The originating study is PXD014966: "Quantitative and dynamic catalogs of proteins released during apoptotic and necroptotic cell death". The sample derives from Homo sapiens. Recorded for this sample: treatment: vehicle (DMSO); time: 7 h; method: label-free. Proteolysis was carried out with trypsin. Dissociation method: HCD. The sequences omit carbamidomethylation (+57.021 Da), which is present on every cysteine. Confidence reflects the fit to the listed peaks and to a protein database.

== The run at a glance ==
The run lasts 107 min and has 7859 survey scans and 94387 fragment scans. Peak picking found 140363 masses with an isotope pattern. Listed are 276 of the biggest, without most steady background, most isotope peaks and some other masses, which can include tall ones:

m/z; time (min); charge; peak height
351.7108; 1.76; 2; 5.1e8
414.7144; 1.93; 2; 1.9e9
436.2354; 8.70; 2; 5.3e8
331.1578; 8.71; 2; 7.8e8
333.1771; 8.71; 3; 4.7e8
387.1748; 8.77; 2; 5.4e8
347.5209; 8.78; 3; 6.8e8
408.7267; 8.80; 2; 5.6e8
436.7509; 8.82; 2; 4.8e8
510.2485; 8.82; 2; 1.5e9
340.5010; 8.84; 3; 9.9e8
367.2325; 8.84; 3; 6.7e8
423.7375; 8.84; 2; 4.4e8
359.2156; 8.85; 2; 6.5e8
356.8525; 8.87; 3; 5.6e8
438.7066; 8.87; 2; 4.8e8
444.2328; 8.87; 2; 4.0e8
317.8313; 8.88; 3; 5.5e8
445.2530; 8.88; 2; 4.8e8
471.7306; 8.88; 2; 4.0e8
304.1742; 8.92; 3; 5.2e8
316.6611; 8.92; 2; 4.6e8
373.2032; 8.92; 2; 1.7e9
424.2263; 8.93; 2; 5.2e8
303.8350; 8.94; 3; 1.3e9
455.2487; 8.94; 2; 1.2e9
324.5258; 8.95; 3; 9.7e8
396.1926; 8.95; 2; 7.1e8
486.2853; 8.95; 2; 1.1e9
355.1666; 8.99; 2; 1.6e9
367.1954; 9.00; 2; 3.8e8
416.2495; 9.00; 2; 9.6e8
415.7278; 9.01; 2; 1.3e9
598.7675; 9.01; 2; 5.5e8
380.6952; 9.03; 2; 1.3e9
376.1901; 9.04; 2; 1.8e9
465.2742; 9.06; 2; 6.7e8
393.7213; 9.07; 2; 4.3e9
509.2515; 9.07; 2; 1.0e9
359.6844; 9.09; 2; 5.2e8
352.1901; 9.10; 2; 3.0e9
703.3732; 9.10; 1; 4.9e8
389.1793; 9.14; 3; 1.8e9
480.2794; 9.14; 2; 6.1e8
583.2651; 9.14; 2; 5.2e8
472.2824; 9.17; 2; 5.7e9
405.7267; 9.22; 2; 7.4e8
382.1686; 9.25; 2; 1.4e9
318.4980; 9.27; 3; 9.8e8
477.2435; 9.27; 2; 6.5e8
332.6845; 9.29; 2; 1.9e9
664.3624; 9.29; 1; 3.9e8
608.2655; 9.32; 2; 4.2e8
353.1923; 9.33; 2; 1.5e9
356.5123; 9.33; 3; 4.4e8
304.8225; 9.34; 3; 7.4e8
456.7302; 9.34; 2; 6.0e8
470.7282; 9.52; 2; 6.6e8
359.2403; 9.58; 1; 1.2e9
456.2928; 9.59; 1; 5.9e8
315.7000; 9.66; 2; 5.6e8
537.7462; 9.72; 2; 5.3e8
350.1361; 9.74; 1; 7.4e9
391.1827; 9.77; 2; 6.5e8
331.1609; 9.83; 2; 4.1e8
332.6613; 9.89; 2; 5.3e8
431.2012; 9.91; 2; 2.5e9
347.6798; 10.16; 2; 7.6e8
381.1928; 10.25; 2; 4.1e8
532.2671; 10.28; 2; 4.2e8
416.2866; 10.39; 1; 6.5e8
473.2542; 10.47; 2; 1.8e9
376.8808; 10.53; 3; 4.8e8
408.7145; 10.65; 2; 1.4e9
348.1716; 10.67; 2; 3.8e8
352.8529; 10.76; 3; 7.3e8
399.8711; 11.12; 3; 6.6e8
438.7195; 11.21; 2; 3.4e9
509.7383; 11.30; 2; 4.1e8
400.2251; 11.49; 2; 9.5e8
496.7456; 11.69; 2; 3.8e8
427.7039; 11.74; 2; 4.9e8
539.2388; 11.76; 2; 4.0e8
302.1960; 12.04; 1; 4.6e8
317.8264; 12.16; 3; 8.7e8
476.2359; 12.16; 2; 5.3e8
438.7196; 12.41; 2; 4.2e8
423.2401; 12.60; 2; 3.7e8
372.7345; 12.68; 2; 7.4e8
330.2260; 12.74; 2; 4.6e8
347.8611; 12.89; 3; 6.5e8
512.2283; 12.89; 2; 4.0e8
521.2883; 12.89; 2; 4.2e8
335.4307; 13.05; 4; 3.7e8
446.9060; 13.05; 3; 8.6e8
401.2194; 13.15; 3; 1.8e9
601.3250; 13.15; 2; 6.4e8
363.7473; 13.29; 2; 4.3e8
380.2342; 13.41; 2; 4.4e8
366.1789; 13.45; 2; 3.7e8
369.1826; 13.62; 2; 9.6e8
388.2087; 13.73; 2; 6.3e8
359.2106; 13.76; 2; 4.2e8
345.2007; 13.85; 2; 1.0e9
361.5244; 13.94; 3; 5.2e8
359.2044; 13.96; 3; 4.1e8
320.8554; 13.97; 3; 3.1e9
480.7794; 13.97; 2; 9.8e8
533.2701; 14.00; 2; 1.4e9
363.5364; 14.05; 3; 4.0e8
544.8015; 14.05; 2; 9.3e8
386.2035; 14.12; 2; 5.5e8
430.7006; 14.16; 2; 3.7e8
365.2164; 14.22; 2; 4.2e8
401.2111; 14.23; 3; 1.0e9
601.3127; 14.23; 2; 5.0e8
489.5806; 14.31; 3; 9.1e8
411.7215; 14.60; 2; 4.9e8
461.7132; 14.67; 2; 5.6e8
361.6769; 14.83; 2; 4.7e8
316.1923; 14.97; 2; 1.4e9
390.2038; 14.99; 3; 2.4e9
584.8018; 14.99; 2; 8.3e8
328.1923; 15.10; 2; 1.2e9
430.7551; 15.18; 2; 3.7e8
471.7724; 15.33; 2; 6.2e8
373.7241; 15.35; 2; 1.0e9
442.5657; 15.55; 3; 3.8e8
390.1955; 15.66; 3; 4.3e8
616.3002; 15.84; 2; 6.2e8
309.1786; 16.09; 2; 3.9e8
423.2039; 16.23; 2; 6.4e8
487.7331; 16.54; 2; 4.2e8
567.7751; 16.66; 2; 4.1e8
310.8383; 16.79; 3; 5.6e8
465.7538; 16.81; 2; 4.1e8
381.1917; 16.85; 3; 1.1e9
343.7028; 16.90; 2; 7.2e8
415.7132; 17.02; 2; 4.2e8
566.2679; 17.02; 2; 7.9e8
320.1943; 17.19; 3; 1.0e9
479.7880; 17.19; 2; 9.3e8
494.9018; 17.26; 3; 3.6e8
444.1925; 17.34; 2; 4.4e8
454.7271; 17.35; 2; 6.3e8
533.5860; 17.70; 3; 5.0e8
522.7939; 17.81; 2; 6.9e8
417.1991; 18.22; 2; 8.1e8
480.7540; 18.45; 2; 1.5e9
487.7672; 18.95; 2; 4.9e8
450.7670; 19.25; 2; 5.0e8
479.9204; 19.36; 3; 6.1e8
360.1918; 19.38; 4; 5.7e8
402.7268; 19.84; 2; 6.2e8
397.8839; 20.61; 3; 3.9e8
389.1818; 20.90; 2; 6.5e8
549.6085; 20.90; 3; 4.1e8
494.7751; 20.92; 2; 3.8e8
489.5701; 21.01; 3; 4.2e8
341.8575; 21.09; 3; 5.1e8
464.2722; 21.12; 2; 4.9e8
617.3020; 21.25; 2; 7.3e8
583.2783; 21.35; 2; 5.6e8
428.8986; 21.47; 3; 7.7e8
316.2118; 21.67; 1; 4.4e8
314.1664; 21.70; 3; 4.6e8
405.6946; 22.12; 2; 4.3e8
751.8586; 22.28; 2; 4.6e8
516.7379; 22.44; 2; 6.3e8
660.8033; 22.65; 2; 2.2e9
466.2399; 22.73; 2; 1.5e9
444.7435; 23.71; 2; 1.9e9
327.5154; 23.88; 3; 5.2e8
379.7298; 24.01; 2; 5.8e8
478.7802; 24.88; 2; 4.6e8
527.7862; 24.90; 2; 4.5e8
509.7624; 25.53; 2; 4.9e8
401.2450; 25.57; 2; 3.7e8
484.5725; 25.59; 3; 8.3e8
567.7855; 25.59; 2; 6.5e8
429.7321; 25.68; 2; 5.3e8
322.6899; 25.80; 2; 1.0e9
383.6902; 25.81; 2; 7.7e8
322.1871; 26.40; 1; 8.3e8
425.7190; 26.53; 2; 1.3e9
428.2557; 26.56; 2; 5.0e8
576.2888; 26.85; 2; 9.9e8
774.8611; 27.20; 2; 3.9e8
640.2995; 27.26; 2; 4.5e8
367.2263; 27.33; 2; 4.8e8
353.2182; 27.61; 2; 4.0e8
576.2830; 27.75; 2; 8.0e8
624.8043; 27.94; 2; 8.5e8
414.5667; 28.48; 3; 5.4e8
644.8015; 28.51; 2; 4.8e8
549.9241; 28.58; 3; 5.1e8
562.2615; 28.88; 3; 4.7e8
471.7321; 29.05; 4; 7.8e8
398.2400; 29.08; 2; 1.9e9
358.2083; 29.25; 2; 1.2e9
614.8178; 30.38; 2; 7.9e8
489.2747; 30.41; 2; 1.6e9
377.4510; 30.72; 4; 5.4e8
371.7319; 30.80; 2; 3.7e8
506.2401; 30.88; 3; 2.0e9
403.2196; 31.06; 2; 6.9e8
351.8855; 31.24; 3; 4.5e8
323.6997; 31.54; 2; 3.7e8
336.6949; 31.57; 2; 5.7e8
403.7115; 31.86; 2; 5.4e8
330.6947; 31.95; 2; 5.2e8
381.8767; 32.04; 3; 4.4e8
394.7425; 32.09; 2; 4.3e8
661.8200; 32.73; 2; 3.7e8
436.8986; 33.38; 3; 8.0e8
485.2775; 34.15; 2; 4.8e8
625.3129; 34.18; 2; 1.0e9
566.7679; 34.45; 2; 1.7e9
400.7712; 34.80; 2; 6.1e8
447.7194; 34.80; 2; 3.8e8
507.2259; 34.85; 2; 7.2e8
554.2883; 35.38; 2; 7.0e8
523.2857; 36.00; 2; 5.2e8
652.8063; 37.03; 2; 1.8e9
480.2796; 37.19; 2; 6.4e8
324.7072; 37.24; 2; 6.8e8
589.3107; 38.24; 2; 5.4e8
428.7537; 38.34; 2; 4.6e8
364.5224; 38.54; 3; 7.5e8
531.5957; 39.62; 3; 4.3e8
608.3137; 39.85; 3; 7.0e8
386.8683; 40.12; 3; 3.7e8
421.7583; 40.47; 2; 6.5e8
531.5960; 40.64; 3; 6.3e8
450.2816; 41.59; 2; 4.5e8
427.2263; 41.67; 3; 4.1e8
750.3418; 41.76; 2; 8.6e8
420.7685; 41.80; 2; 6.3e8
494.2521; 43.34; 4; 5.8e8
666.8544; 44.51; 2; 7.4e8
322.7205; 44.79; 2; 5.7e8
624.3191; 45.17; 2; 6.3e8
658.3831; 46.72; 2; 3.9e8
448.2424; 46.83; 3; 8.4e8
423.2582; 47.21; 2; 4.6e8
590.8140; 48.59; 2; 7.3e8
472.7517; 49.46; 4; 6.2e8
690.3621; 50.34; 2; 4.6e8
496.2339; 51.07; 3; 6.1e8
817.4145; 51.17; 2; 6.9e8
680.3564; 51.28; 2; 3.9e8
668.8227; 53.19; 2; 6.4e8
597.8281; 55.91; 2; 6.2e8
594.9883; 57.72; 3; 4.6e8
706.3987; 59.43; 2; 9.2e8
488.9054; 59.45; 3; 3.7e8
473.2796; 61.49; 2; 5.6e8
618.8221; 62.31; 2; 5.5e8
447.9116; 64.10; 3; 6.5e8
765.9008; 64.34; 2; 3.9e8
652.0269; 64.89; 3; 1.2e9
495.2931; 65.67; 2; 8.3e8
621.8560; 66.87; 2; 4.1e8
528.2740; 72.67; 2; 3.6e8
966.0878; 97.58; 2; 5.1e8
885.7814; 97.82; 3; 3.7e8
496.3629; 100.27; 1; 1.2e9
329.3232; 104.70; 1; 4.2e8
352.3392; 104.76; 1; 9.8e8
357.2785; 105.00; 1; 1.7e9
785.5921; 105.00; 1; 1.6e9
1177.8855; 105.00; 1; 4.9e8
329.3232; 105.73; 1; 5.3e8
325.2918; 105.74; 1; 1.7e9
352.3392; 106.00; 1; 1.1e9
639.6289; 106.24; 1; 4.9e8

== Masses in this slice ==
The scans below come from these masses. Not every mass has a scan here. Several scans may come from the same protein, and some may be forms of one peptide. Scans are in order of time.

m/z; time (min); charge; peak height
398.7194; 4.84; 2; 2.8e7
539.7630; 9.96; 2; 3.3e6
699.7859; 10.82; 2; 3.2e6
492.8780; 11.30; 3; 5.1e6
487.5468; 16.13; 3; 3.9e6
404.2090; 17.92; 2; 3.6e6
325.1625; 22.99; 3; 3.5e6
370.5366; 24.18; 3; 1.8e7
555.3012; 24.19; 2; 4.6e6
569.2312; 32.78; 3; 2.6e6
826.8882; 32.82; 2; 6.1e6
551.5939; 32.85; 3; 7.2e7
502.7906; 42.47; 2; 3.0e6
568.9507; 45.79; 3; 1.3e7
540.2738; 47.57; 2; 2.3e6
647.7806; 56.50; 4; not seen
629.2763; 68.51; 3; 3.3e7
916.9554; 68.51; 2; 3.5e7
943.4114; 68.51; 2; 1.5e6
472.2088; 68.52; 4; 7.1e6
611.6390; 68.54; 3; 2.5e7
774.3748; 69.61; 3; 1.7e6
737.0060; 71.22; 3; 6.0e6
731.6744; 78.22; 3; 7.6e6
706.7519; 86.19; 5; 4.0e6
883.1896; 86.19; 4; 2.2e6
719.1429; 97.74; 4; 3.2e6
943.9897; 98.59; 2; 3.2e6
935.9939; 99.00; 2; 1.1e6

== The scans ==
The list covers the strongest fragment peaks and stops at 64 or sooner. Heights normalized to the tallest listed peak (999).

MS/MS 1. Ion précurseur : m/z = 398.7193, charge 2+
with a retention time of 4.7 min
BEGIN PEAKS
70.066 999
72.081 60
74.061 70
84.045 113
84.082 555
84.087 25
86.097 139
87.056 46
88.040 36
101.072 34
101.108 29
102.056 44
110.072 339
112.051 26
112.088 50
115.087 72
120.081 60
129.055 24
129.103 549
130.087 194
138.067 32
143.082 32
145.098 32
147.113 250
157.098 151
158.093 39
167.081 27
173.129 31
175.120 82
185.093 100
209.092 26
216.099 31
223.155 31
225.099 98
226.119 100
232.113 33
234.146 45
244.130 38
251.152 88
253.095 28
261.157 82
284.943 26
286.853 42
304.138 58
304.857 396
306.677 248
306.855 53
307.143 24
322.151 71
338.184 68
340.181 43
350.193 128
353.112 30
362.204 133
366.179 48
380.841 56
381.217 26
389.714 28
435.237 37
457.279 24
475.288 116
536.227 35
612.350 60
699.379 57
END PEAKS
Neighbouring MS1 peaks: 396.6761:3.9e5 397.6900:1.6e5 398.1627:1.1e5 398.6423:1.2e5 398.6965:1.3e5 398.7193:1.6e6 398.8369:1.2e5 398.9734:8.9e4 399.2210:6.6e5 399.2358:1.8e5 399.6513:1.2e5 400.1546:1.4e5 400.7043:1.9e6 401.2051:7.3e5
Peak assignments: 147.113 (y1), 261.157 (y2), 362.204 (y3), 475.288 (y4), 612.350 (y5), 306.677 (y5(2+)), 699.379 (y6), 350.193 (y6(2+)), 185.093 (b2), 322.151 (b3), 435.237 (b4), 129.103 (y1-H2O), 130.087 (y1-NH3), 244.130 (y2-NH3), 457.279 (y4-H2O), 167.081 (b2-H2O), 304.138 (b3-H2O), 157.098 (a2), 389.714 (precursor-H2O(2+)), 216.099 (int(TN)), 223.155 (int(HL-CO)), 225.099 (int(SH)), 251.152 (int(HL)), 338.184 (int(SHL)), 70.066 (imm. P), 74.061 (imm. T), 84.082 (imm. K-NH3), 86.097 (imm. L/I), 87.056 (imm. N), 101.108 (imm. K), 110.072 (imm. H)
First choice: PSHLTNK
Posterior probability: 0.99

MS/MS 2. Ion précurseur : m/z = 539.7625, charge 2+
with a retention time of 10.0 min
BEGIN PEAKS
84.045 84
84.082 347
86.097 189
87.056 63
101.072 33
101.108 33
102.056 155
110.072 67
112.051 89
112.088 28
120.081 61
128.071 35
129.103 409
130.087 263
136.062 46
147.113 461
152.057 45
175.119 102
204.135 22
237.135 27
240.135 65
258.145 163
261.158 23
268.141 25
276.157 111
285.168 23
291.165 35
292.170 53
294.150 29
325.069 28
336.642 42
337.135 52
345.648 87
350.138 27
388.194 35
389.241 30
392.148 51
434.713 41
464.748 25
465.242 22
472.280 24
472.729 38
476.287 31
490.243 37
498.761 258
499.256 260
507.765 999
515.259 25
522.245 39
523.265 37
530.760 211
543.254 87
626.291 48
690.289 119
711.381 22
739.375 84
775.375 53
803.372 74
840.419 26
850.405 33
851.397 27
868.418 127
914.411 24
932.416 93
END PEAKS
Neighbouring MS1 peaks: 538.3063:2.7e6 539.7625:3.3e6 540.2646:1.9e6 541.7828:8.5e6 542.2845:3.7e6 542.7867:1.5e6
Peak assignments: 147.113 (y1), 276.157 (y2), 389.241 (y3), 285.168 (b2), 543.254 (b4), 690.289 (b5), 345.648 (b5(2+)), 803.372 (b6), 932.416 (b7), 129.103 (y1-H2O), 130.087 (y1-NH3), 258.145 (y2-H2O), 472.280 (y4-CH4SO), 268.141 (b2-NH3), 626.291 (b5-CH4SO), 336.642 (b5-H2O(2+)), 337.135 (b5-NH3(2+)), 739.375 (b6-CH4SO), 868.418 (b7-CH4SO), 914.411 (b7-H2O), 101.072 (a1), 515.259 (a4), 775.375 (a6), 507.765 (precursor-CH4SO(2+)), 530.760 (precursor-H2O(2+)), 84.045 (imm. E-H2O), 84.082 (imm. K-NH3), 86.097 (imm. L/I), 101.108 (imm. K), 102.056 (imm. E), 112.088 (imm. R-NH3)
First choice: QREEM(+15.99)LEK
Posterior probability: 0.99

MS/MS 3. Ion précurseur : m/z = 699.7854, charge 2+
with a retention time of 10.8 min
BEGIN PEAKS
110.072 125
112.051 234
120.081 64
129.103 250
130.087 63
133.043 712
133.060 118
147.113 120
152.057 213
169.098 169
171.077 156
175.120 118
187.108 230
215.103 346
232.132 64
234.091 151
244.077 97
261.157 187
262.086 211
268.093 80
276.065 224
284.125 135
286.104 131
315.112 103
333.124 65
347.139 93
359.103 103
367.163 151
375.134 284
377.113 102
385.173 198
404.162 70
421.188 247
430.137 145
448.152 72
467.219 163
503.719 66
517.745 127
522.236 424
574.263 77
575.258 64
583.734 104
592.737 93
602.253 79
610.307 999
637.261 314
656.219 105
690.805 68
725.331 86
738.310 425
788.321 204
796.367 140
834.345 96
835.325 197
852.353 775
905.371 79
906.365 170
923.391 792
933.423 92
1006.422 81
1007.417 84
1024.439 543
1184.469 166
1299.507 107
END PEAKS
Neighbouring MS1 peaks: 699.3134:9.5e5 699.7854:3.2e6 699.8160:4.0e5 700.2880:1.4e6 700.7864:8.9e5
Peak assignments: 147.113 (y1), 261.157 (y2), 421.188 (y3), 522.236 (y4), 637.261 (y5), 738.310 (y6), 852.353 (y7), 923.391 (y8), 1024.439 (y9), 1184.469 (y10), 592.737 (y10(2+)), 1299.507 (y11), 215.103 (b2), 375.134 (b3), 129.103 (y1-H2O), 130.087 (y1-NH3), 404.162 (y3-NH3), 834.345 (y7-H2O), 835.325 (y7-NH3), 906.365 (y8-NH3), 1006.422 (y9-H2O), 1007.417 (y9-NH3), 503.719 (y9-H2O(2+)), 583.734 (y10-H2O(2+)), 187.108 (a2), 347.139 (a3), 234.091 (int(CT-CO)), 244.077 (int(CT-H2O)), 262.086 (int(CT)), 276.065 (int(DC)), 315.112 (int(CTA-H2O)), 333.124 (int(CTA)), 359.103 (int(DCT-H2O)), 377.113 (int(DCT)), 448.152 (int(DCTA)), 133.043 (imm. C(cam))
First choice: VDCTANTN(+0.98)TCNK
Posterior probability: 0.99

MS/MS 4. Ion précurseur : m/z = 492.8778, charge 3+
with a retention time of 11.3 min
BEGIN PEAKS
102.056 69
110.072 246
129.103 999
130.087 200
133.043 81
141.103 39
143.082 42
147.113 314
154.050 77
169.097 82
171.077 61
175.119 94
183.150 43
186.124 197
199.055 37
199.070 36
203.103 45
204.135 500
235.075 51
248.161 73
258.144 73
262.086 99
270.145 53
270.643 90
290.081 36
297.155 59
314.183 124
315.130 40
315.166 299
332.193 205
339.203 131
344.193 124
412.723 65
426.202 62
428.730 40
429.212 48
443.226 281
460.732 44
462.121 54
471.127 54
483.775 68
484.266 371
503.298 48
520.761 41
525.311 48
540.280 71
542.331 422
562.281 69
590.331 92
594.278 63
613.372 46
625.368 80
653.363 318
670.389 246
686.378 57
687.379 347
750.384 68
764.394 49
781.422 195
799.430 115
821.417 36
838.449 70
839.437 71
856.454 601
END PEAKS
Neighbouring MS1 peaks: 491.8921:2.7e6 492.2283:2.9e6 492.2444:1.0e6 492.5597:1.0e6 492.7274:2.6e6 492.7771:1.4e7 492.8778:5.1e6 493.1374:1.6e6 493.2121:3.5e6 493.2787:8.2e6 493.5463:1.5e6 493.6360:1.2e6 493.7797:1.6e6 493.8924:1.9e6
Peak assignments: 175.119 (y1), 503.298 (y4), 590.331 (y5), 687.379 (y6), 344.193 (y6(2+)), 412.723 (y7(2+)), 520.761 (y9(2+)), 594.278 (y10(2+)), 290.081 (b2), 562.281 (y10-CH4SO(2+)), 133.043 (a1), 262.086 (a2), 102.056 (imm. E), 110.072 (imm. H)
First choice: CEM(+15.99)SEHPSQTVR
Posterior probability: 0.99
Probably mixed in: KGEGAPIQGK/2 at m/z 492.78, with 147.113 (y1), 186.124 (b2), 204.135 (y2), 315.166 (b3), 332.193 (y3), 443.226 (b5), 540.280 (b6), 542.331 (y5), 613.372 (y6), 653.363 (b7), 670.389 (y7), 781.422 (b8), 799.430 (y8), 838.449 (b9), 856.454 (y9)

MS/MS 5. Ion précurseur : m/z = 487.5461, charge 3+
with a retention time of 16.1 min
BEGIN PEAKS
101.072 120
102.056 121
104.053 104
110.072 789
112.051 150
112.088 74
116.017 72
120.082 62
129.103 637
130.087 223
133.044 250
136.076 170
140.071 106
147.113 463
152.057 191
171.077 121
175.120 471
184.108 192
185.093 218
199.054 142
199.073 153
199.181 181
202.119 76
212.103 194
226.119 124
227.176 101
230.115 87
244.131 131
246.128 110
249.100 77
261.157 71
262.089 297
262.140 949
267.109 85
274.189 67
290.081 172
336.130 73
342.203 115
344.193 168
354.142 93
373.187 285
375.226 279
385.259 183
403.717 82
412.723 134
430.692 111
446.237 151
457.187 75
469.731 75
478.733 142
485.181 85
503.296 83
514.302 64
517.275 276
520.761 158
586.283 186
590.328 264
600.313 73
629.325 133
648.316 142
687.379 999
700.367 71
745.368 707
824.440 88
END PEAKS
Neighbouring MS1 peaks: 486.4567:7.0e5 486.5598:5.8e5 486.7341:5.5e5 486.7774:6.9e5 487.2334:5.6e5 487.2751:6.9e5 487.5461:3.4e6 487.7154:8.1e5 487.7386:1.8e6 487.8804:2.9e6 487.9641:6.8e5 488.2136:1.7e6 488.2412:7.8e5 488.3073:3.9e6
Relative to scan 4, the neutral mass is about 16.00 Da lighter. Recurring here: that scan's b2, y1, y4, y5, y6, y6(2+), y7(2+) and y9(2+). Shifted by that mass, divided by the ion's charge: scan 4's y10(2+) to 586.283.
Peak assignments: 175.120 (y1), 274.189 (y2), 503.296 (y4), 590.328 (y5), 687.379 (y6), 344.193 (y6(2+)), 824.440 (y7), 412.723 (y7(2+)), 520.761 (y9(2+)), 586.283 (y10(2+)), 290.081 (b2), 403.717 (y7-H2O(2+)), 133.044 (a1), 262.089 (a2), 336.130 (int(SEH-H2O)), 354.142 (int(SEH)), 485.181 (int(MSEH)), 101.072 (imm. Q), 102.056 (imm. E), 104.053 (imm. M), 110.072 (imm. H), 112.088 (imm. R-NH3)
First choice: CEMSEHPSQTVR
Posterior probability: 0.99

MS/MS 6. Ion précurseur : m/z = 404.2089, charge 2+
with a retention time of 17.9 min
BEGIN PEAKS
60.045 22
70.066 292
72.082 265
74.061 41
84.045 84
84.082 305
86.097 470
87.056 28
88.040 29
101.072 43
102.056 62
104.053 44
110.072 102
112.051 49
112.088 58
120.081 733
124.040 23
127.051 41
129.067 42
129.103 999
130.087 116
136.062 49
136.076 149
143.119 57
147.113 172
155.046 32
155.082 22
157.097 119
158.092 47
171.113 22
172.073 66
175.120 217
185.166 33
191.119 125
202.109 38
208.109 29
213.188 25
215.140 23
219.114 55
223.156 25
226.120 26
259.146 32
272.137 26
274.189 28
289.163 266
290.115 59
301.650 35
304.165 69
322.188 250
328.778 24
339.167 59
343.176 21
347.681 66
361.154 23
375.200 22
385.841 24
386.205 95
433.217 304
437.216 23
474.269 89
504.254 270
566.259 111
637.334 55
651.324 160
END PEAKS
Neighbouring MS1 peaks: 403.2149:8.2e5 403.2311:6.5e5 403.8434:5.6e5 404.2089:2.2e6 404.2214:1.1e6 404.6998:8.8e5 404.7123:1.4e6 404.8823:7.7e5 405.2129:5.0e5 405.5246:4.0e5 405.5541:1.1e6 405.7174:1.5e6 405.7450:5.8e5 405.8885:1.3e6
Peak assignments: 175.120 (y1), 433.217 (y4), 504.254 (y5), 651.324 (y6), 157.097 (b2), 304.165 (b3), 375.200 (b4), 158.092 (y1-NH3), 208.109 (y4-H2O(2+)), 129.103 (a2), 101.072 (int(AG-CO)), 129.067 (int(AG)), 172.073 (int(GN)), 191.119 (int(FA-CO)), 219.114 (int(FA)), 60.045 (imm. S), 72.082 (imm. V), 87.056 (imm. N), 112.088 (imm. R-NH3), 120.081 (imm. F)
First choice: GVFAGNSR
Posterior probability: 0.95

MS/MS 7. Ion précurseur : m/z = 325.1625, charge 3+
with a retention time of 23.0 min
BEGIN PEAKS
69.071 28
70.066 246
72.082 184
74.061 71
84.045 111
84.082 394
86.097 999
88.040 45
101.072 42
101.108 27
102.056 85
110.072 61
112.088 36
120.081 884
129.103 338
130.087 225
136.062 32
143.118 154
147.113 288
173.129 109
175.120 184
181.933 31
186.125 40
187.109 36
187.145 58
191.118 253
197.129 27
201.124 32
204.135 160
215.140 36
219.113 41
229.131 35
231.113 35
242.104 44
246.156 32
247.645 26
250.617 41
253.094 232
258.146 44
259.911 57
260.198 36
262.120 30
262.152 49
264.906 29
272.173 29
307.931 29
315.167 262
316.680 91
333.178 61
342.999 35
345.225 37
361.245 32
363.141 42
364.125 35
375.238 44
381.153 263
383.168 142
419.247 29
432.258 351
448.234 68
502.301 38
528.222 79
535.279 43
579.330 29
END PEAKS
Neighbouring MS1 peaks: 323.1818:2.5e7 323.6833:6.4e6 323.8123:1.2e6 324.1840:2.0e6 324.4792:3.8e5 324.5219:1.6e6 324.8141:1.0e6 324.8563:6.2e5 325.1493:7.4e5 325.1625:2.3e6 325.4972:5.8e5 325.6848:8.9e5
Peak assignments: 147.113 (y1), 74.061 (y1(2+)), 204.135 (y2), 333.178 (y3), 253.094 (b2), 381.153 (b3), 528.222 (b4), 129.103 (y1-H2O), 130.087 (y1-NH3), 186.125 (y2-H2O), 187.109 (y2-NH3), 315.167 (y3-H2O), 363.141 (b3-H2O), 364.125 (b3-NH3), 88.040 (a1), 84.045 (imm. E-H2O), 84.082 (imm. K-NH3), 86.097 (imm. L/I), 101.072 (imm. Q), 101.108 (imm. K), 102.056 (imm. E), 110.072 (imm. H), 120.081 (imm. F)
First choice: DHQFLEGK
Posterior probability: 0.99

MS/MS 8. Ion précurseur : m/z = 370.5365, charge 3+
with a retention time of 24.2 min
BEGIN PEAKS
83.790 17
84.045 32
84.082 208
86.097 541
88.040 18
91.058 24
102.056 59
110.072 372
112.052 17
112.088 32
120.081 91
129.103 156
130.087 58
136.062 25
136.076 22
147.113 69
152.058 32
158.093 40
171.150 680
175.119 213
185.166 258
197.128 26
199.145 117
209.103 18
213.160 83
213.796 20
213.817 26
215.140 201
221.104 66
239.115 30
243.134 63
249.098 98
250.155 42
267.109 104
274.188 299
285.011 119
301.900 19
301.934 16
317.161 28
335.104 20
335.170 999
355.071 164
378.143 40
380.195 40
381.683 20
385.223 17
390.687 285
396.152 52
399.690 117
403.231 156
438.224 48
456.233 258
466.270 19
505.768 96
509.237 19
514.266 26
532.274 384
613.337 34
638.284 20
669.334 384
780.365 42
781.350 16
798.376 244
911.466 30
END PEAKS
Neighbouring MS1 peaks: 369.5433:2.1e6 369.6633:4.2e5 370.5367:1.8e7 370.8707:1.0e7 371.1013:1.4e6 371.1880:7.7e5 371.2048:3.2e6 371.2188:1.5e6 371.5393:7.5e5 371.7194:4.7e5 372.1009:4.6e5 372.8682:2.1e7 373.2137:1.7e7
Peak assignments: 175.119 (y1), 274.188 (y2), 403.231 (y3), 532.274 (y4), 669.334 (y5), 335.170 (y5(2+)), 798.376 (y6), 399.690 (y6(2+)), 911.466 (y7), 456.233 (y7(2+)), 505.768 (y8(2+)), 199.145 (b2), 158.093 (y1-NH3), 385.223 (y3-H2O), 514.266 (y4-H2O), 780.365 (y6-H2O), 781.350 (y6-NH3), 390.687 (y6-H2O(2+)), 171.150 (a2), 185.166 (int(VL-CO)), 213.160 (int(VL)), 215.140 (int(LE-CO)), 239.115 (int(EH-CO)), 243.134 (int(LE)), 249.098 (int(EH-H2O)), 267.109 (int(EH)), 378.143 (int(EHE-H2O)), 380.195 (int(LEH)), 396.152 (int(EHE)), 509.237 (int(LEHE)), 84.045 (imm. E-H2O), 86.097 (imm. L/I), 102.056 (imm. E), 110.072 (imm. H), 112.088 (imm. R-NH3)
First choice: VVLEHEEVR
Posterior probability: 0.99

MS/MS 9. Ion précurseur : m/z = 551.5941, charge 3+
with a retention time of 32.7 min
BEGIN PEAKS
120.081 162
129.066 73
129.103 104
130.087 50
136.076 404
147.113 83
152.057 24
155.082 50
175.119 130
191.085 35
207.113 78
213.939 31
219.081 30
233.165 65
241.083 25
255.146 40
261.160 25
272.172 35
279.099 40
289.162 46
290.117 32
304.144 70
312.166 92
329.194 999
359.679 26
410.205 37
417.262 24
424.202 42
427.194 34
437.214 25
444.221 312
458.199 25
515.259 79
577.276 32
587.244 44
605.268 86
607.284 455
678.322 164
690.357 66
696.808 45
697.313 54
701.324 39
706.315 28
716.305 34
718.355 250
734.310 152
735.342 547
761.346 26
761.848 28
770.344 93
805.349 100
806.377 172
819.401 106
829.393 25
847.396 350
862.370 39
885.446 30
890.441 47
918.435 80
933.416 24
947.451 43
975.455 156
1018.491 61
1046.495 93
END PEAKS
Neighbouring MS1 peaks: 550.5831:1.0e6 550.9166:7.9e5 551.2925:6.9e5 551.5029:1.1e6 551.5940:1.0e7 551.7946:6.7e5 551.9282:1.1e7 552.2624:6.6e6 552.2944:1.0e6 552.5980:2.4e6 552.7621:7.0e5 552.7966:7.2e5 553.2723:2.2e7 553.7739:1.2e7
Peak assignments: 175.119 (y1), 272.172 (y2), 329.194 (y3), 444.221 (y4), 607.284 (y5), 304.144 (y5(2+)), 678.322 (y6), 735.342 (y7), 806.377 (y8), 696.808 (y13(2+)), 770.344 (y14(2+)), 261.160 (b2), 417.262 (b3), 718.355 (b6), 359.679 (b6(2+)), 847.396 (b7), 424.202 (b7(2+)), 918.435 (b8), 975.455 (b9), 1046.495 (b10), 255.146 (y2-NH3), 312.166 (y3-NH3), 427.194 (y4-NH3), 761.346 (y14-H2O(2+)), 515.259 (b4-NH3), 701.324 (b6-NH3), 829.393 (b7-H2O), 233.165 (a2), 690.357 (a6), 819.401 (a7), 890.441 (a8), 1018.491 (a10), 129.066 (int(AG)), 155.082 (int(GP)), 279.099 (int(YD)), 458.199 (int(RDGE)), 120.081 (imm. F), 136.076 (imm. Y), 697.313 (y13(2+) iso1), 761.848 (y14-H2O(2+) iso1)
First choice: IFRDGEEAGAYDGPR
Posterior probability: 0.99

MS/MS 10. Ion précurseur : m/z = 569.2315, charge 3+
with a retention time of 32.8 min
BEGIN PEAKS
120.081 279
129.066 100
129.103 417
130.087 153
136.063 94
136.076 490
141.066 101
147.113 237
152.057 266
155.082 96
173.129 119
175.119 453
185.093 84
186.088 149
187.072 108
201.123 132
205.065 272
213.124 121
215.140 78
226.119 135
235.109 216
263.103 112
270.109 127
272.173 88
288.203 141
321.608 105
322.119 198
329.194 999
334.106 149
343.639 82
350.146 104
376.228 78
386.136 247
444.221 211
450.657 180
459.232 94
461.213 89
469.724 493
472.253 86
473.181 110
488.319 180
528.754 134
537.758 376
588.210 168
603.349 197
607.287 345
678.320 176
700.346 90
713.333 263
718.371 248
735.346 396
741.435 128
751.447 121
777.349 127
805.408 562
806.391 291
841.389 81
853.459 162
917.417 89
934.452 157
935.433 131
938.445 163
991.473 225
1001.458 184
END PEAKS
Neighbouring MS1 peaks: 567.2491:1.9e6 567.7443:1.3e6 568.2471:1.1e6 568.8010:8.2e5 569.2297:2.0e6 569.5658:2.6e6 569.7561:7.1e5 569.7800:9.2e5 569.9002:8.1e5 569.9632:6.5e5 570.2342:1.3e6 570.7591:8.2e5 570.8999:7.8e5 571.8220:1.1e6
Compared with scan 9, this peptide measures about 52.91 Da heavier. Shared peaks include scan 9's y1, y2, y3, y4, y5, y6, y7 and y8. Shifted by that mass, divided by the ion's charge: that scan's b6(2+) to 386.136, b7(2+) to 450.657.
Peak assignments: 175.119 (y1), 272.173 (y2), 329.194 (y3), 444.221 (y4), 607.287 (y5), 678.320 (y6), 735.346 (y7), 806.391 (y8), 935.433 (y9), 386.136 (b6(2+)), 450.657 (b7(2+)), 917.417 (y9-H2O), 270.109 (int(DGP)), 120.081 (imm. F), 136.076 (imm. Y)
First choice: IFRDGEEAGAYDGPR + an iron(III) ion in place of three protons (+52.911 Da) (site open)
Posterior probability: 0.90

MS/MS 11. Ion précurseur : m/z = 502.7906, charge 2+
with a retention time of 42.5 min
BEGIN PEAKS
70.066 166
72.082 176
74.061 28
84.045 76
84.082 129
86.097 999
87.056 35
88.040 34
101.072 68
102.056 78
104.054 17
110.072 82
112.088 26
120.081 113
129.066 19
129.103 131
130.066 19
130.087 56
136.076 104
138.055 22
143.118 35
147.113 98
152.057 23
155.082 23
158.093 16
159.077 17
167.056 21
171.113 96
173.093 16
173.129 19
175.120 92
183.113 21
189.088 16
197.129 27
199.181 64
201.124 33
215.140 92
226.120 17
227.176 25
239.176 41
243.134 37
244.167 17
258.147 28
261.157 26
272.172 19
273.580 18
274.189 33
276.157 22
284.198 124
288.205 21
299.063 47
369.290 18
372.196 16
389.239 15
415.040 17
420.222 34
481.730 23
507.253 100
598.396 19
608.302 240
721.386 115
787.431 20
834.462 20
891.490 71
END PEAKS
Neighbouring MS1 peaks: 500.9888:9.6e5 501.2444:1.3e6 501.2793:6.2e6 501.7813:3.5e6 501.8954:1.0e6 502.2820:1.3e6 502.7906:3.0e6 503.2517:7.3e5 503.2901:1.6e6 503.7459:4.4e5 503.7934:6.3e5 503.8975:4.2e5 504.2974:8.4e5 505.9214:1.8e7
Peak assignments: 175.120 (y1), 420.222 (y4), 507.253 (y5), 608.302 (y6), 721.386 (y7), 891.490 (y9), 171.113 (b2), 284.198 (b3), 158.093 (y1-NH3), 143.118 (a2), 159.077 (int(GT)), 189.088 (int(TS)), 197.129 (int(LT-H2O)), 199.181 (int(LL-CO)), 215.140 (int(LT)), 227.176 (int(LL)), 74.061 (imm. T), 86.097 (imm. L/I), 112.088 (imm. R-NH3)
First choice: IGLLTSGTSR
Posterior probability: 0.99

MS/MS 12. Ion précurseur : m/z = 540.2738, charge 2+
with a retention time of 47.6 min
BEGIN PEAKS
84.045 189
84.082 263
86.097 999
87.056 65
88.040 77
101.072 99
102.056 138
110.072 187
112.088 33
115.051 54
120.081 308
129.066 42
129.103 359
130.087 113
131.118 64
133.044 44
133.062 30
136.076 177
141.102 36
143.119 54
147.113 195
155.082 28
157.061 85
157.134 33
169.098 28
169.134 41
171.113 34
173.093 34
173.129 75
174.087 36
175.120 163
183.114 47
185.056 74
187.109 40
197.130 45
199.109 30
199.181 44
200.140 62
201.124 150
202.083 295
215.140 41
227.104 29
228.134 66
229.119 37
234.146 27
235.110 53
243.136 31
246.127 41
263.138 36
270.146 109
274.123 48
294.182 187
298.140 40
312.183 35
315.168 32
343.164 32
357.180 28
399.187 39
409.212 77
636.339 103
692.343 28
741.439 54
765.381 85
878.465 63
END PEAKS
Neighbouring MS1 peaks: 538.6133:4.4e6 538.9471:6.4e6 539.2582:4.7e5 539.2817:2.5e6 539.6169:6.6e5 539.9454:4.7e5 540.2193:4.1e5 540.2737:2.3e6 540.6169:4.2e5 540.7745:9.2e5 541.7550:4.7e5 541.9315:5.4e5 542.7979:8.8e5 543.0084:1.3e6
Peak assignments: 147.113 (y1), 294.182 (y2), 409.212 (y3), 636.339 (y5), 765.381 (y6), 878.465 (y7), 202.083 (b2), 315.168 (b3), 129.103 (y1-H2O), 130.087 (y1-NH3), 185.056 (b2-NH3), 298.140 (b3-NH3), 174.087 (a2), 200.140 (int(NL-CO)), 201.124 (int(ID-CO)), 215.140 (int(LE-CO)), 228.134 (int(NL)), 229.119 (int(ID)), 243.136 (int(LE)), 343.164 (int(NID)), 357.180 (int(NLE)), 84.045 (imm. E-H2O), 84.082 (imm. K-NH3), 86.097 (imm. L/I), 87.056 (imm. N), 88.040 (imm. D), 102.056 (imm. E), 120.081 (imm. F)
First choice: SNLENIDFK
Posterior probability: 0.99

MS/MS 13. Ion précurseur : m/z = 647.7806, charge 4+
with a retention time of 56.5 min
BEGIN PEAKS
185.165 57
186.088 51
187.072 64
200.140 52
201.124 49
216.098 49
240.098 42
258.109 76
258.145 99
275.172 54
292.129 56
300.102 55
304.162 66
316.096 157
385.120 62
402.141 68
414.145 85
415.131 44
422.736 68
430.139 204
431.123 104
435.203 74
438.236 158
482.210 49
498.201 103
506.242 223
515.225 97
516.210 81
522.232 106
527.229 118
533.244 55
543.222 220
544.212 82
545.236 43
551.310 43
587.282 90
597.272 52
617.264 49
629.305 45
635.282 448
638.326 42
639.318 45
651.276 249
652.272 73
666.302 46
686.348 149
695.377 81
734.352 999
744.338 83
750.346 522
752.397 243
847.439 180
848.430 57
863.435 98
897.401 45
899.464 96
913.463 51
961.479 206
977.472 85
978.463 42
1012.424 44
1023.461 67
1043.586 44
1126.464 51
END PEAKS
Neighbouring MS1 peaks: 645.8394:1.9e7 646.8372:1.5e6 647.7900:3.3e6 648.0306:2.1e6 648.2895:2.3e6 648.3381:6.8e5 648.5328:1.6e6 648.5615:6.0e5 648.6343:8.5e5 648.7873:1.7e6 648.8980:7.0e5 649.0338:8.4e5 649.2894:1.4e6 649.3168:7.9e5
Peak assignments: no ion series assigned
First choice: unknown
Several fragments fit a peptide of similar m/z: EGM(+15.99)NIVEAMER/2 at m/z 647.79, with 187.072 (b2), 304.162 (y2), 435.203 (y3), 506.242 (y4), 635.282 (y5), 734.352 (y6), 847.439 (y7), 961.479 (y8)

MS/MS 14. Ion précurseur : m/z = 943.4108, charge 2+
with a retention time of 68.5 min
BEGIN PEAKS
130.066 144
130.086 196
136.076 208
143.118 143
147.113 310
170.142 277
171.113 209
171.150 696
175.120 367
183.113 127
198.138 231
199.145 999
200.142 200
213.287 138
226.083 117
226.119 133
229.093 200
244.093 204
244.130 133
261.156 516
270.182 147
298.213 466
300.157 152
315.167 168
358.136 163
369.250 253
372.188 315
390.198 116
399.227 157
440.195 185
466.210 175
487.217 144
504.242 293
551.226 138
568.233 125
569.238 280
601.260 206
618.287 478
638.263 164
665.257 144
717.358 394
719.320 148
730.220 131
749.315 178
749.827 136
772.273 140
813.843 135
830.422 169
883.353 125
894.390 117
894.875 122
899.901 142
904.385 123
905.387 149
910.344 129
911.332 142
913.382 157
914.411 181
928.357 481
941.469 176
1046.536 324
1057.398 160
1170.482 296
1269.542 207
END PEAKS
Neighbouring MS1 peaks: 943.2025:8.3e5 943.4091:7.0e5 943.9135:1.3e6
Peak assignments: 147.113 (y1), 261.156 (y2), 390.198 (y3), 504.242 (y4), 618.287 (y5), 717.358 (y6), 199.145 (b2), 298.213 (b3), 369.250 (b4), 665.257 (b6), 130.086 (y1-NH3), 244.130 (y2-NH3), 372.188 (y3-H2O), 487.217 (y4-NH3), 601.260 (y5-NH3), 941.469 (y8-H2O), 171.150 (a2), 143.118 (int(VA-CO)), 171.113 (int(VA)), 226.083 (int(NE-H2O)), 229.093 (int(NN)), 244.093 (int(NE)), 270.182 (int(VVA)), 358.136 (int(NNE))
First choice: VVVAENFDEIVNNENK and an iron(III) ion in place of three protons (+52.911 Da), position not fixed by the fragments
Posterior probability: 0.90

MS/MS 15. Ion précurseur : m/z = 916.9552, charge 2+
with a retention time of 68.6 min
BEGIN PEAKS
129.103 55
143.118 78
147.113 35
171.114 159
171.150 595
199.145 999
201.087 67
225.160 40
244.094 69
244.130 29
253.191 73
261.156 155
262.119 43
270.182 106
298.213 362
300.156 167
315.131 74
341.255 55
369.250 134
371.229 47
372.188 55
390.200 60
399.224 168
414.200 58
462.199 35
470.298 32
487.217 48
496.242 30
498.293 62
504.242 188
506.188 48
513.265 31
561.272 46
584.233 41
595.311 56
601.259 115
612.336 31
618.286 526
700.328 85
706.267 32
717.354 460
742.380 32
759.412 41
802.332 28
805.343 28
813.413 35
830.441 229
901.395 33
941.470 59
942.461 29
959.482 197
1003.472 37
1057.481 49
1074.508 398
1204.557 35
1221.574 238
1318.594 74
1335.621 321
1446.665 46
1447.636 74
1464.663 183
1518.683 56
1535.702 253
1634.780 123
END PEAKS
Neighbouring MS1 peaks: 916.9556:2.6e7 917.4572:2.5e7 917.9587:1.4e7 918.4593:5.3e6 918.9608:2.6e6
Compared with scan 14, the neutral mass is about 52.91 Da lighter. Shared peaks include scan 14's b3, b4, y1, y2, y3, y4, y5 and y6. Shifted by that mass: scan 14's b6 to 612.336.
Peak assignments: 147.113 (y1), 261.156 (y2), 390.200 (y3), 504.242 (y4), 618.286 (y5), 717.354 (y6), 830.441 (y7), 959.482 (y8), 1074.508 (y9), 1221.574 (y10), 1335.621 (y11), 1464.663 (y12), 1535.702 (y13), 1634.780 (y14), 199.145 (b2), 298.213 (b3), 369.250 (b4), 498.293 (b5), 612.336 (b6), 759.412 (b7), 1003.472 (b9), 129.103 (y1-H2O), 244.130 (y2-NH3), 372.188 (y3-H2O), 487.217 (y4-NH3), 601.259 (y5-NH3), 700.328 (y6-NH3), 813.413 (y7-NH3), 941.470 (y8-H2O), 942.461 (y8-NH3), 1057.481 (y9-NH3), 1204.557 (y10-NH3), 1318.594 (y11-NH3), 1446.665 (y12-H2O), 1447.636 (y12-NH3), 1518.683 (y13-NH3), 595.311 (b6-NH3), 742.380 (b7-NH3), 171.150 (a2), 341.255 (a4), 470.298 (a5), 143.118 (int(VA-CO)), 171.114 (int(VA)), 201.087 (int(AE)), 244.094 (int(EN)), 262.119 (int(NF)), 270.182 (int(VVA)), 300.156 (int(VAE)), 315.131 (int(AEN)), 399.224 (int(VVAE)), 414.200 (int(VAEN)), 462.199 (int(AENF)), 506.188 (int(ENFD))
First choice: VVVAENFDEIVNNENK
Posterior probability: 0.99

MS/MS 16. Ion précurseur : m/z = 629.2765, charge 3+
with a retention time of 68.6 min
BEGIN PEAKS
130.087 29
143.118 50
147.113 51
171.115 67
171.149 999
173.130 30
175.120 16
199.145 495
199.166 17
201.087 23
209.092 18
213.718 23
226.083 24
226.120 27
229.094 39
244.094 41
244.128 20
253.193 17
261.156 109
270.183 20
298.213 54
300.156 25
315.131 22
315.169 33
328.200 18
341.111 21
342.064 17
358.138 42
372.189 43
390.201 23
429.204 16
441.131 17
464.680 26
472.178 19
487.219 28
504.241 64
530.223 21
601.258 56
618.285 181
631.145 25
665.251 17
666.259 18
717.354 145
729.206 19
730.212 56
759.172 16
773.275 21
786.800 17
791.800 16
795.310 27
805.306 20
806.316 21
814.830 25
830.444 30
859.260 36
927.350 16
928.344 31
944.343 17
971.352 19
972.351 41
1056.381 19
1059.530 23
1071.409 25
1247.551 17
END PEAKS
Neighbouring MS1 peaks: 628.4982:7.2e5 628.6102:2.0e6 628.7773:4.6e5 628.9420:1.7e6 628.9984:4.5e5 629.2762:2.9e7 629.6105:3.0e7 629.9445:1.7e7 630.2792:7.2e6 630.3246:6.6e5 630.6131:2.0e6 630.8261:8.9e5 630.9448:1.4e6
Same neutral mass as scan 14, at another charge and at about the same time. Shared peaks include scan 14's b3, b6, y1, y2, y3, y4, y5 and y6.
Peak assignments: 147.113 (y1), 261.156 (y2), 390.201 (y3), 504.241 (y4), 618.285 (y5), 717.354 (y6), 830.444 (y7), 199.145 (b2), 298.213 (b3), 665.251 (b6), 927.350 (b8), 1056.381 (b9), 130.087 (y1-NH3), 244.128 (y2-NH3), 372.189 (y3-H2O), 487.219 (y4-NH3), 601.258 (y5-NH3), 171.149 (a2), 143.118 (int(VA-CO)), 171.115 (int(VA)), 226.083 (int(NE-H2O)), 229.094 (int(NN)), 244.094 (int(NE)), 270.183 (int(VVA)), 358.138 (int(NNE)), 472.178 (int(NNEN))
First choice: VVVAENFDEIVNNENK plus an iron(III) ion in place of three protons (+52.911 Da), site not determined
Posterior probability: 0.90

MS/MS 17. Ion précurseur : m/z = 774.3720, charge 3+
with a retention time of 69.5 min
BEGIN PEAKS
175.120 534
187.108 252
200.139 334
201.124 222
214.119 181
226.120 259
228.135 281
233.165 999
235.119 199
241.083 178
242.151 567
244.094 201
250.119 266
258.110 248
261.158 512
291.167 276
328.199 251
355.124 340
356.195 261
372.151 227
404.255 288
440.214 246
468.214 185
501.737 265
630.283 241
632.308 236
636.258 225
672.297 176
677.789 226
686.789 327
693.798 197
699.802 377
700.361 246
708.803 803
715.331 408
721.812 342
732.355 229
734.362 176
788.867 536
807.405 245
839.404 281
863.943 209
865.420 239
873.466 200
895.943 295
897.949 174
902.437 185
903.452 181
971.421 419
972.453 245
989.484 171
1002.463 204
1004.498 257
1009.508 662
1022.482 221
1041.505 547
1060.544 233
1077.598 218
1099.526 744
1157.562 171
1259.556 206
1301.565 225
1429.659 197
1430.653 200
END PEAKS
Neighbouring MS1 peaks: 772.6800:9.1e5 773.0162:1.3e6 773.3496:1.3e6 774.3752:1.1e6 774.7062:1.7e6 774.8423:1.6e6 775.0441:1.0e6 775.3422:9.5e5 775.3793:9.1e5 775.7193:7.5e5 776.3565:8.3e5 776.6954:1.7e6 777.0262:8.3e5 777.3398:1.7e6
Peak assignments: no ion series assigned
First choice: unassigned

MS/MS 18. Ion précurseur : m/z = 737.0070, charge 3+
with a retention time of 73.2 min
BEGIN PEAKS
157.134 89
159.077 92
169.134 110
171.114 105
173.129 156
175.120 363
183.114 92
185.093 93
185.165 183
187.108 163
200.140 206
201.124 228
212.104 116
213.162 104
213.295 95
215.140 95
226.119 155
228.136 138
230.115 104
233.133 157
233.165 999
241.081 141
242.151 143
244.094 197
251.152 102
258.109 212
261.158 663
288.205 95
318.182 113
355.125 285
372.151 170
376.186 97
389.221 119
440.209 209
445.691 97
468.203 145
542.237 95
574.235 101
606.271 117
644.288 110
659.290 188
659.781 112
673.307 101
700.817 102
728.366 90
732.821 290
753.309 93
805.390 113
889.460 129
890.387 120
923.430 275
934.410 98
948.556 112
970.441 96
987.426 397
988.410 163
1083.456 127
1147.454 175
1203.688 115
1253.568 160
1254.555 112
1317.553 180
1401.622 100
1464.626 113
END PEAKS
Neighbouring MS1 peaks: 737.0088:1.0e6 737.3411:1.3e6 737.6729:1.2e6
Peak assignments: 376.186 (y3), 606.271 (y5), 753.309 (y6), 890.387 (y7), 445.691 (y7(2+)), 987.426 (y8), 1147.454 (y9), 574.235 (y9(2+)), 1317.553 (y11), 659.290 (y11(2+)), 1464.626 (y12), 732.821 (y12(2+)), 261.158 (b2), 389.221 (b3), 923.430 (y8-CH4SO), 1083.456 (y9-CH4SO), 542.237 (y9-CH4SO(2+)), 1253.568 (y11-CH4SO), 700.817 (y12-CH4SO(2+)), 728.366 (b6-NH3), 233.165 (a2), 318.182 (int(IFG)), 372.151 (int(QEN))
First choice: FIQENIFGICPHM(+15.99)TEDNK
Posterior probability: 0.99

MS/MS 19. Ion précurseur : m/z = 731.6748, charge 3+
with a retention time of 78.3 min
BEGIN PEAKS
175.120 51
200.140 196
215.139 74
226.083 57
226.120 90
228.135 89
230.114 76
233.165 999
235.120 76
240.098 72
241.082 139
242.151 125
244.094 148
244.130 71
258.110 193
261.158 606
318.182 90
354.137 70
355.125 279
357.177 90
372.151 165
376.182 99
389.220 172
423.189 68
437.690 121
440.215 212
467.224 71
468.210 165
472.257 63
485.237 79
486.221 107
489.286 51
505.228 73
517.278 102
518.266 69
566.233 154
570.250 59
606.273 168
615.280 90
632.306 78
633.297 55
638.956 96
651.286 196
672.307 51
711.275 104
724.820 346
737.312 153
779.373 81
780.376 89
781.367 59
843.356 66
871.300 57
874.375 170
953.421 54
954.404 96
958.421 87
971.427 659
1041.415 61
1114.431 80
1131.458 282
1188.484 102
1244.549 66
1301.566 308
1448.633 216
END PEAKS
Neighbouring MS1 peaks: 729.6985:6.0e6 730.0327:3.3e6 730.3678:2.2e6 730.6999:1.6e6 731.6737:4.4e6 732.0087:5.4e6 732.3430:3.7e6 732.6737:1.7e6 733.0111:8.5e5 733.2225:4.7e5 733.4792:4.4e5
Relative to scan 18, this peptide measures about 16.00 Da lighter. Recurring here: scan 18's b2, b3, y3 and y5. Shifted by that mass, divided by the ion's charge: scan 18's y6 to 737.312, y7 to 874.375, y7(2+) to 437.690, y8 to 971.427, y9 to 1131.458.
Peak assignments: 376.182 (y3), 505.228 (y4), 606.273 (y5), 737.312 (y6), 874.375 (y7), 437.690 (y7(2+)), 971.427 (y8), 486.221 (y8(2+)), 1131.458 (y9), 566.233 (y9(2+)), 1244.549 (y10), 1301.566 (y11), 651.286 (y11(2+)), 1448.633 (y12), 724.820 (y12(2+)), 781.367 (y13(2+)), 261.158 (b2), 389.220 (b3), 518.266 (b4), 632.306 (b5), 244.130 (y2-NH3), 953.421 (y8-H2O), 954.404 (y8-NH3), 1114.431 (y9-NH3), 615.280 (b5-NH3), 958.421 (b16-NH3(2+)), 233.165 (a2), 200.140 (int(NI-CO)), 226.083 (int(EN-H2O)), 228.135 (int(NI)), 230.114 (int(QE-CO)), 235.120 (int(PH)), 240.098 (int(QE-H2O)), 242.151 (int(IQ)), 244.094 (int(EN)), 258.110 (int(QE)), 318.182 (int(IFG)), 357.177 (int(ENI)), 372.151 (int(QEN)), 485.237 (int(IQEN)), 711.275 (int(PHMTED))
First choice: FIQENIFGICPHMTEDNK
Posterior probability: 0.99

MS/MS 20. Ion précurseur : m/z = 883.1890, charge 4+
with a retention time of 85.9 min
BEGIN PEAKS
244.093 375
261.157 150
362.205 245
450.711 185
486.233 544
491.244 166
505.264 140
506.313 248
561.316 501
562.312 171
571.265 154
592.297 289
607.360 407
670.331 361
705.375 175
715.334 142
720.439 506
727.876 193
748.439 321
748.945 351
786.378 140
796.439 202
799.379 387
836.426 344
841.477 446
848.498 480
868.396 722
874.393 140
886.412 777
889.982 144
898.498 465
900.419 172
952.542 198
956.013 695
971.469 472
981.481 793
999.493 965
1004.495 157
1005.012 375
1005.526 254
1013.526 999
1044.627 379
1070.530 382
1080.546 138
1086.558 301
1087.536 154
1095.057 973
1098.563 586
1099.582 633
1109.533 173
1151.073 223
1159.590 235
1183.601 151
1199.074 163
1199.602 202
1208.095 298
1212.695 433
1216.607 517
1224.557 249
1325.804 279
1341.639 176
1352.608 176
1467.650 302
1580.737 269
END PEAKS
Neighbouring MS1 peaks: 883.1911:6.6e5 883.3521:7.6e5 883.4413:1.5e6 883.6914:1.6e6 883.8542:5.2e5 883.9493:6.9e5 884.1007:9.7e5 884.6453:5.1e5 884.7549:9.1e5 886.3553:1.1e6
Peak assignments: 261.157 (y2), 362.205 (y3), 796.439 (y7), 952.542 (y8), 1212.695 (y10), 748.439 (y13(2+)), 841.477 (y15(2+)), 561.316 (y15(3+)), 898.498 (y16(2+)), 956.013 (y17(2+)), 1013.526 (y18(2+)), 1095.057 (y19(2+)), 1159.590 (y20(2+)), 1216.607 (y21(2+)), 571.265 (b5), 670.331 (b6), 799.379 (b7), 886.412 (b8), 999.493 (b9), 1098.563 (b10), 1341.639 (b12), 889.982 (y16-NH3(2+)), 1005.012 (y18-NH3(2+)), 1086.558 (y19-NH3(2+)), 1151.073 (y20-NH3(2+)), 1208.095 (y21-NH3(2+)), 868.396 (b8-H2O), 981.481 (b9-H2O), 491.244 (b9-H2O(2+)), 1080.546 (b10-H2O), 244.093 (int(NE)), 748.945 (y13(2+) iso1)
First choice: FAHTNVESLVNEYDDNGEGIILFRPSHLTNK
Posterior probability: 0.99

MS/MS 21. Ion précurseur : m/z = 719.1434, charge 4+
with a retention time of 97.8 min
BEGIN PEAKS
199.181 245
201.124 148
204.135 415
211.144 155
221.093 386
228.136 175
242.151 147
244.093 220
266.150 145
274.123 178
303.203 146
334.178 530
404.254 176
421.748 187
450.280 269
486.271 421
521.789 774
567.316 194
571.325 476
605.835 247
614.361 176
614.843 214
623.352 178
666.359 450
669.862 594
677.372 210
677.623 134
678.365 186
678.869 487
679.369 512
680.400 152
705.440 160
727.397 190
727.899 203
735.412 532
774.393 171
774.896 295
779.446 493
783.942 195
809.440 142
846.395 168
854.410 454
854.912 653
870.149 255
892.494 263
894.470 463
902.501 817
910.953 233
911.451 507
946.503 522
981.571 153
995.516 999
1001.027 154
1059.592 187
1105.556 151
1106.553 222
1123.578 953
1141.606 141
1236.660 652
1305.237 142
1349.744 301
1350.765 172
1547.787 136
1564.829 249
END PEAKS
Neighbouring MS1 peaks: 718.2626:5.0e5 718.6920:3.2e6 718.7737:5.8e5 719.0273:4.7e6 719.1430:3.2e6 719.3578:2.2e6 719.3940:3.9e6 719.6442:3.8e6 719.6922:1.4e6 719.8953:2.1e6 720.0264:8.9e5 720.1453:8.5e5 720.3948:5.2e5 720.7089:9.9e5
Peak assignments: 450.280 (y3), 666.359 (y5), 779.446 (y6), 894.470 (y7), 995.516 (y8), 1123.578 (y9), 1236.660 (y10), 1349.744 (y11), 1564.829 (y13), 1001.027 (y17(2+)), 870.149 (y24(3+)), 902.501 (y25(3+)), 266.150 (b3), 605.835 (b13(2+)), 1105.556 (y9-H2O), 1106.553 (y9-NH3)
First choice: APPPLAAALAHEAVSQLLQTDLSEFRK
Posterior probability: 0.99
Probably mixed in: YGIICMEDLIHEIYTVGK/3 at m/z 718.69, with 204.135 (y2), 221.093 (b2), 303.203 (y3), 334.178 (b3), 404.254 (y4), 567.316 (y5), 680.400 (y6), 809.440 (y7), 946.503 (y8), 1059.592 (y9), 1547.787 (y13)

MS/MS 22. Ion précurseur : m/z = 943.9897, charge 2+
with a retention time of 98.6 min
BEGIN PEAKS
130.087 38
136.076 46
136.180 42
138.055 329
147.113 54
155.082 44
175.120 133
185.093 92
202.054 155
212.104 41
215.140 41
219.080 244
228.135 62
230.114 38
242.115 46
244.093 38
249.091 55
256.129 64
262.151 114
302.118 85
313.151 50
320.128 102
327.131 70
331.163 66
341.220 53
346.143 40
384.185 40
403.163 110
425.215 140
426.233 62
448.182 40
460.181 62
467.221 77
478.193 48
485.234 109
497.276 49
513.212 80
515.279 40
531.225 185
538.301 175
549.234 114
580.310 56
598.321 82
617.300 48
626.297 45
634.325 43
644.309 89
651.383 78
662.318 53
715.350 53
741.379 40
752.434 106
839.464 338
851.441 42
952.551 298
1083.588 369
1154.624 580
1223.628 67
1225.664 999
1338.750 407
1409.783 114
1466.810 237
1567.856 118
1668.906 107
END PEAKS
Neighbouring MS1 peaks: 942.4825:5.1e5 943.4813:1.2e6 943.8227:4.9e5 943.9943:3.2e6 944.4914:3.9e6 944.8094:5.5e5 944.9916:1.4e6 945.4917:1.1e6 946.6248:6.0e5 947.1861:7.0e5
Peak assignments: 175.120 (y1), 262.151 (y2), 425.215 (y3), 538.301 (y4), 651.383 (y5), 752.434 (y6), 839.464 (y7), 952.551 (y8), 1083.588 (y9), 1154.624 (y10), 1225.664 (y11), 1338.750 (y12), 1409.783 (y13), 1466.810 (y14), 1567.856 (y15), 1668.906 (y16), 219.080 (b2), 320.128 (b3), 478.193 (b5), 549.234 (b6), 662.318 (b7), 155.082 (b2-CH4SO), 256.129 (b3-CH4SO), 302.118 (b3-H2O), 403.163 (b4-H2O), 485.234 (b6-CH4SO), 531.225 (b6-H2O), 598.321 (b7-CH4SO), 644.309 (b7-H2O), 715.350 (b8-H2O), 634.325 (a7), 212.104 (int(TGA-H2O)), 215.140 (int(TI)), 230.114 (int(TGA)), 249.091 (int(M(+15.99)T)), 331.163 (int(TTGA)), 136.076 (imm. Y)
First choice: AM(+15.99)TTGAIAAMLSTILYSR
Posterior probability: 0.99

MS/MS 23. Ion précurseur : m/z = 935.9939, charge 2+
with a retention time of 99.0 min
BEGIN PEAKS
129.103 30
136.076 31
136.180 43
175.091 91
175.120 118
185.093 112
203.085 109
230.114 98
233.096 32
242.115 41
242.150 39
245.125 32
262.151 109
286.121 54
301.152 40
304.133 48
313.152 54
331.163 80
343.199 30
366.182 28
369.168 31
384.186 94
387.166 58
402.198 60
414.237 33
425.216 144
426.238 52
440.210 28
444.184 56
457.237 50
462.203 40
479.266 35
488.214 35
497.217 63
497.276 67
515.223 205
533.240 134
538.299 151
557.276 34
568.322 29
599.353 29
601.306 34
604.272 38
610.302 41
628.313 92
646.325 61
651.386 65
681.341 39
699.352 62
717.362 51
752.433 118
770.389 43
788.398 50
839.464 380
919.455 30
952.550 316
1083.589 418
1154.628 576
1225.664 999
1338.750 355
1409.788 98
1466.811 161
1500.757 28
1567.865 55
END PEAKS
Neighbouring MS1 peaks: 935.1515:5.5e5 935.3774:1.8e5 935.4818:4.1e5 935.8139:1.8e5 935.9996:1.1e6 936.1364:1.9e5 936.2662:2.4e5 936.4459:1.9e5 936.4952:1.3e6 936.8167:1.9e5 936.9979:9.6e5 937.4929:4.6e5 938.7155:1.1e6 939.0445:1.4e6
Compared with scan 22, this peptide measures about 15.99 Da lighter. Recurring here: that scan's y8, y9, y10, y11, y12, y13, y14 and y15. Shifted by that mass: that scan's b2 to 203.085, b3 to 304.133, b5 to 462.203, b6 to 533.240, b7 to 646.325.
Peak assignments: 175.120 (y1), 262.151 (y2), 425.216 (y3), 538.299 (y4), 651.386 (y5), 752.433 (y6), 839.464 (y7), 952.550 (y8), 1083.589 (y9), 1154.628 (y10), 1225.664 (y11), 1338.750 (y12), 1409.788 (y13), 1466.811 (y14), 1567.865 (y15), 203.085 (b2), 304.133 (b3), 462.203 (b5), 533.240 (b6), 646.325 (b7), 717.362 (b8), 788.398 (b9), 245.125 (y2-NH3), 286.121 (b3-H2O), 387.166 (b4-H2O), 628.313 (b7-H2O), 699.352 (b8-H2O), 770.389 (b9-H2O), 175.091 (a2), 230.114 (int(TGA)), 233.096 (int(MT)), 242.150 (int(GAI)), 331.163 (int(TTGA)), 343.199 (int(TGAI)), 136.076 (imm. Y)
First choice: AMTTGAIAAMLSTILYSR
Posterior probability: 0.99

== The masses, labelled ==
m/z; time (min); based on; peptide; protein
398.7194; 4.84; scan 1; PSHLTNK; PDIA3
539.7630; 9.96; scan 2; QREEM(+15.99)LEK; LRRFIP1
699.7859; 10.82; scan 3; VDCTANTN(+0.98)TCNK; PDIA3
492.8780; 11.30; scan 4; CEM(+15.99)SEHPSQTVR; LRRFIP1
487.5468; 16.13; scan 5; CEMSEHPSQTVR; LRRFIP1
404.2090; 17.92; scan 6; GVFAGNSR; PPOX
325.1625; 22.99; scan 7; DHQFLEGK; NUDCD1
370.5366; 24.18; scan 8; VVLEHEEVR; COPG1
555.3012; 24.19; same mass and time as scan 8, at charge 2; VVLEHEEVR; COPG1
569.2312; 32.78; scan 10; IFRDGEEAGAYDGPR, carrying an iron(III) ion in place of three protons (+52.911 Da) at an undetermined site; PDIA3
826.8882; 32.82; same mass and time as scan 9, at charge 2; IFRDGEEAGAYDGPR; PDIA3
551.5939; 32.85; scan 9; IFRDGEEAGAYDGPR; PDIA3
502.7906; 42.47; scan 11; IGLLTSGTSR; NHSL2
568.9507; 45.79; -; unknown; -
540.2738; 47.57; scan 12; SNLENIDFK; ADSL
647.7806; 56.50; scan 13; unknown; -
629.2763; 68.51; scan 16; VVVAENFDEIVNNENK, carrying an iron(III) ion in place of three protons (+52.911 Da) at an undetermined site; PDIA3
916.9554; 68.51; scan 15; VVVAENFDEIVNNENK; PDIA3
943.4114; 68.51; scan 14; VVVAENFDEIVNNENK + an iron(III) ion in place of three protons (+52.911 Da) (site open); PDIA3
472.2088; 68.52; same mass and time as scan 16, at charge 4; VVVAENFDEIVNNENK, carrying an iron(III) ion in place of three protons (+52.911 Da) at an undetermined site; PDIA3
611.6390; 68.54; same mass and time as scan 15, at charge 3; VVVAENFDEIVNNENK; PDIA3
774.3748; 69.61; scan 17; unknown; -
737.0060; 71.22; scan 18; FIQENIFGICPHM(+15.99)TEDNK; PDIA3
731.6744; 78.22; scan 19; FIQENIFGICPHMTEDNK; PDIA3
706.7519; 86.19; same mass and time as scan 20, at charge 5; FAHTNVESLVNEYDDNGEGIILFRPSHLTNK; PDIA3
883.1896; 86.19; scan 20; FAHTNVESLVNEYDDNGEGIILFRPSHLTNK; PDIA3
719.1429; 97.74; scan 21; APPPLAAALAHEAVSQLLQTDLSEFRK; PPM1F
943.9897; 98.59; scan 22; AM(+15.99)TTGAIAAMLSTILYSR; PSMB1
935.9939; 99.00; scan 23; AMTTGAIAAMLSTILYSR; PSMB1

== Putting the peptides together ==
- Scans 1, 3, 9, 10, 14, 15, 16, 18, 19 and 20: 6 peptides of Protein disulfide-isomerase A3 (PDIA3, P30101). These scans cover residues 83-94, 105-119, 184-214, 235-252 and 380-395 of its 505 residues.
- Scans 2, 4 and 5: 2 peptides of Leucine-rich repeat flightless-interacting protein 1 (LRRFIP1, Q32MZ4). These scans cover residues 243-250 and 750-761 of its 808 residues.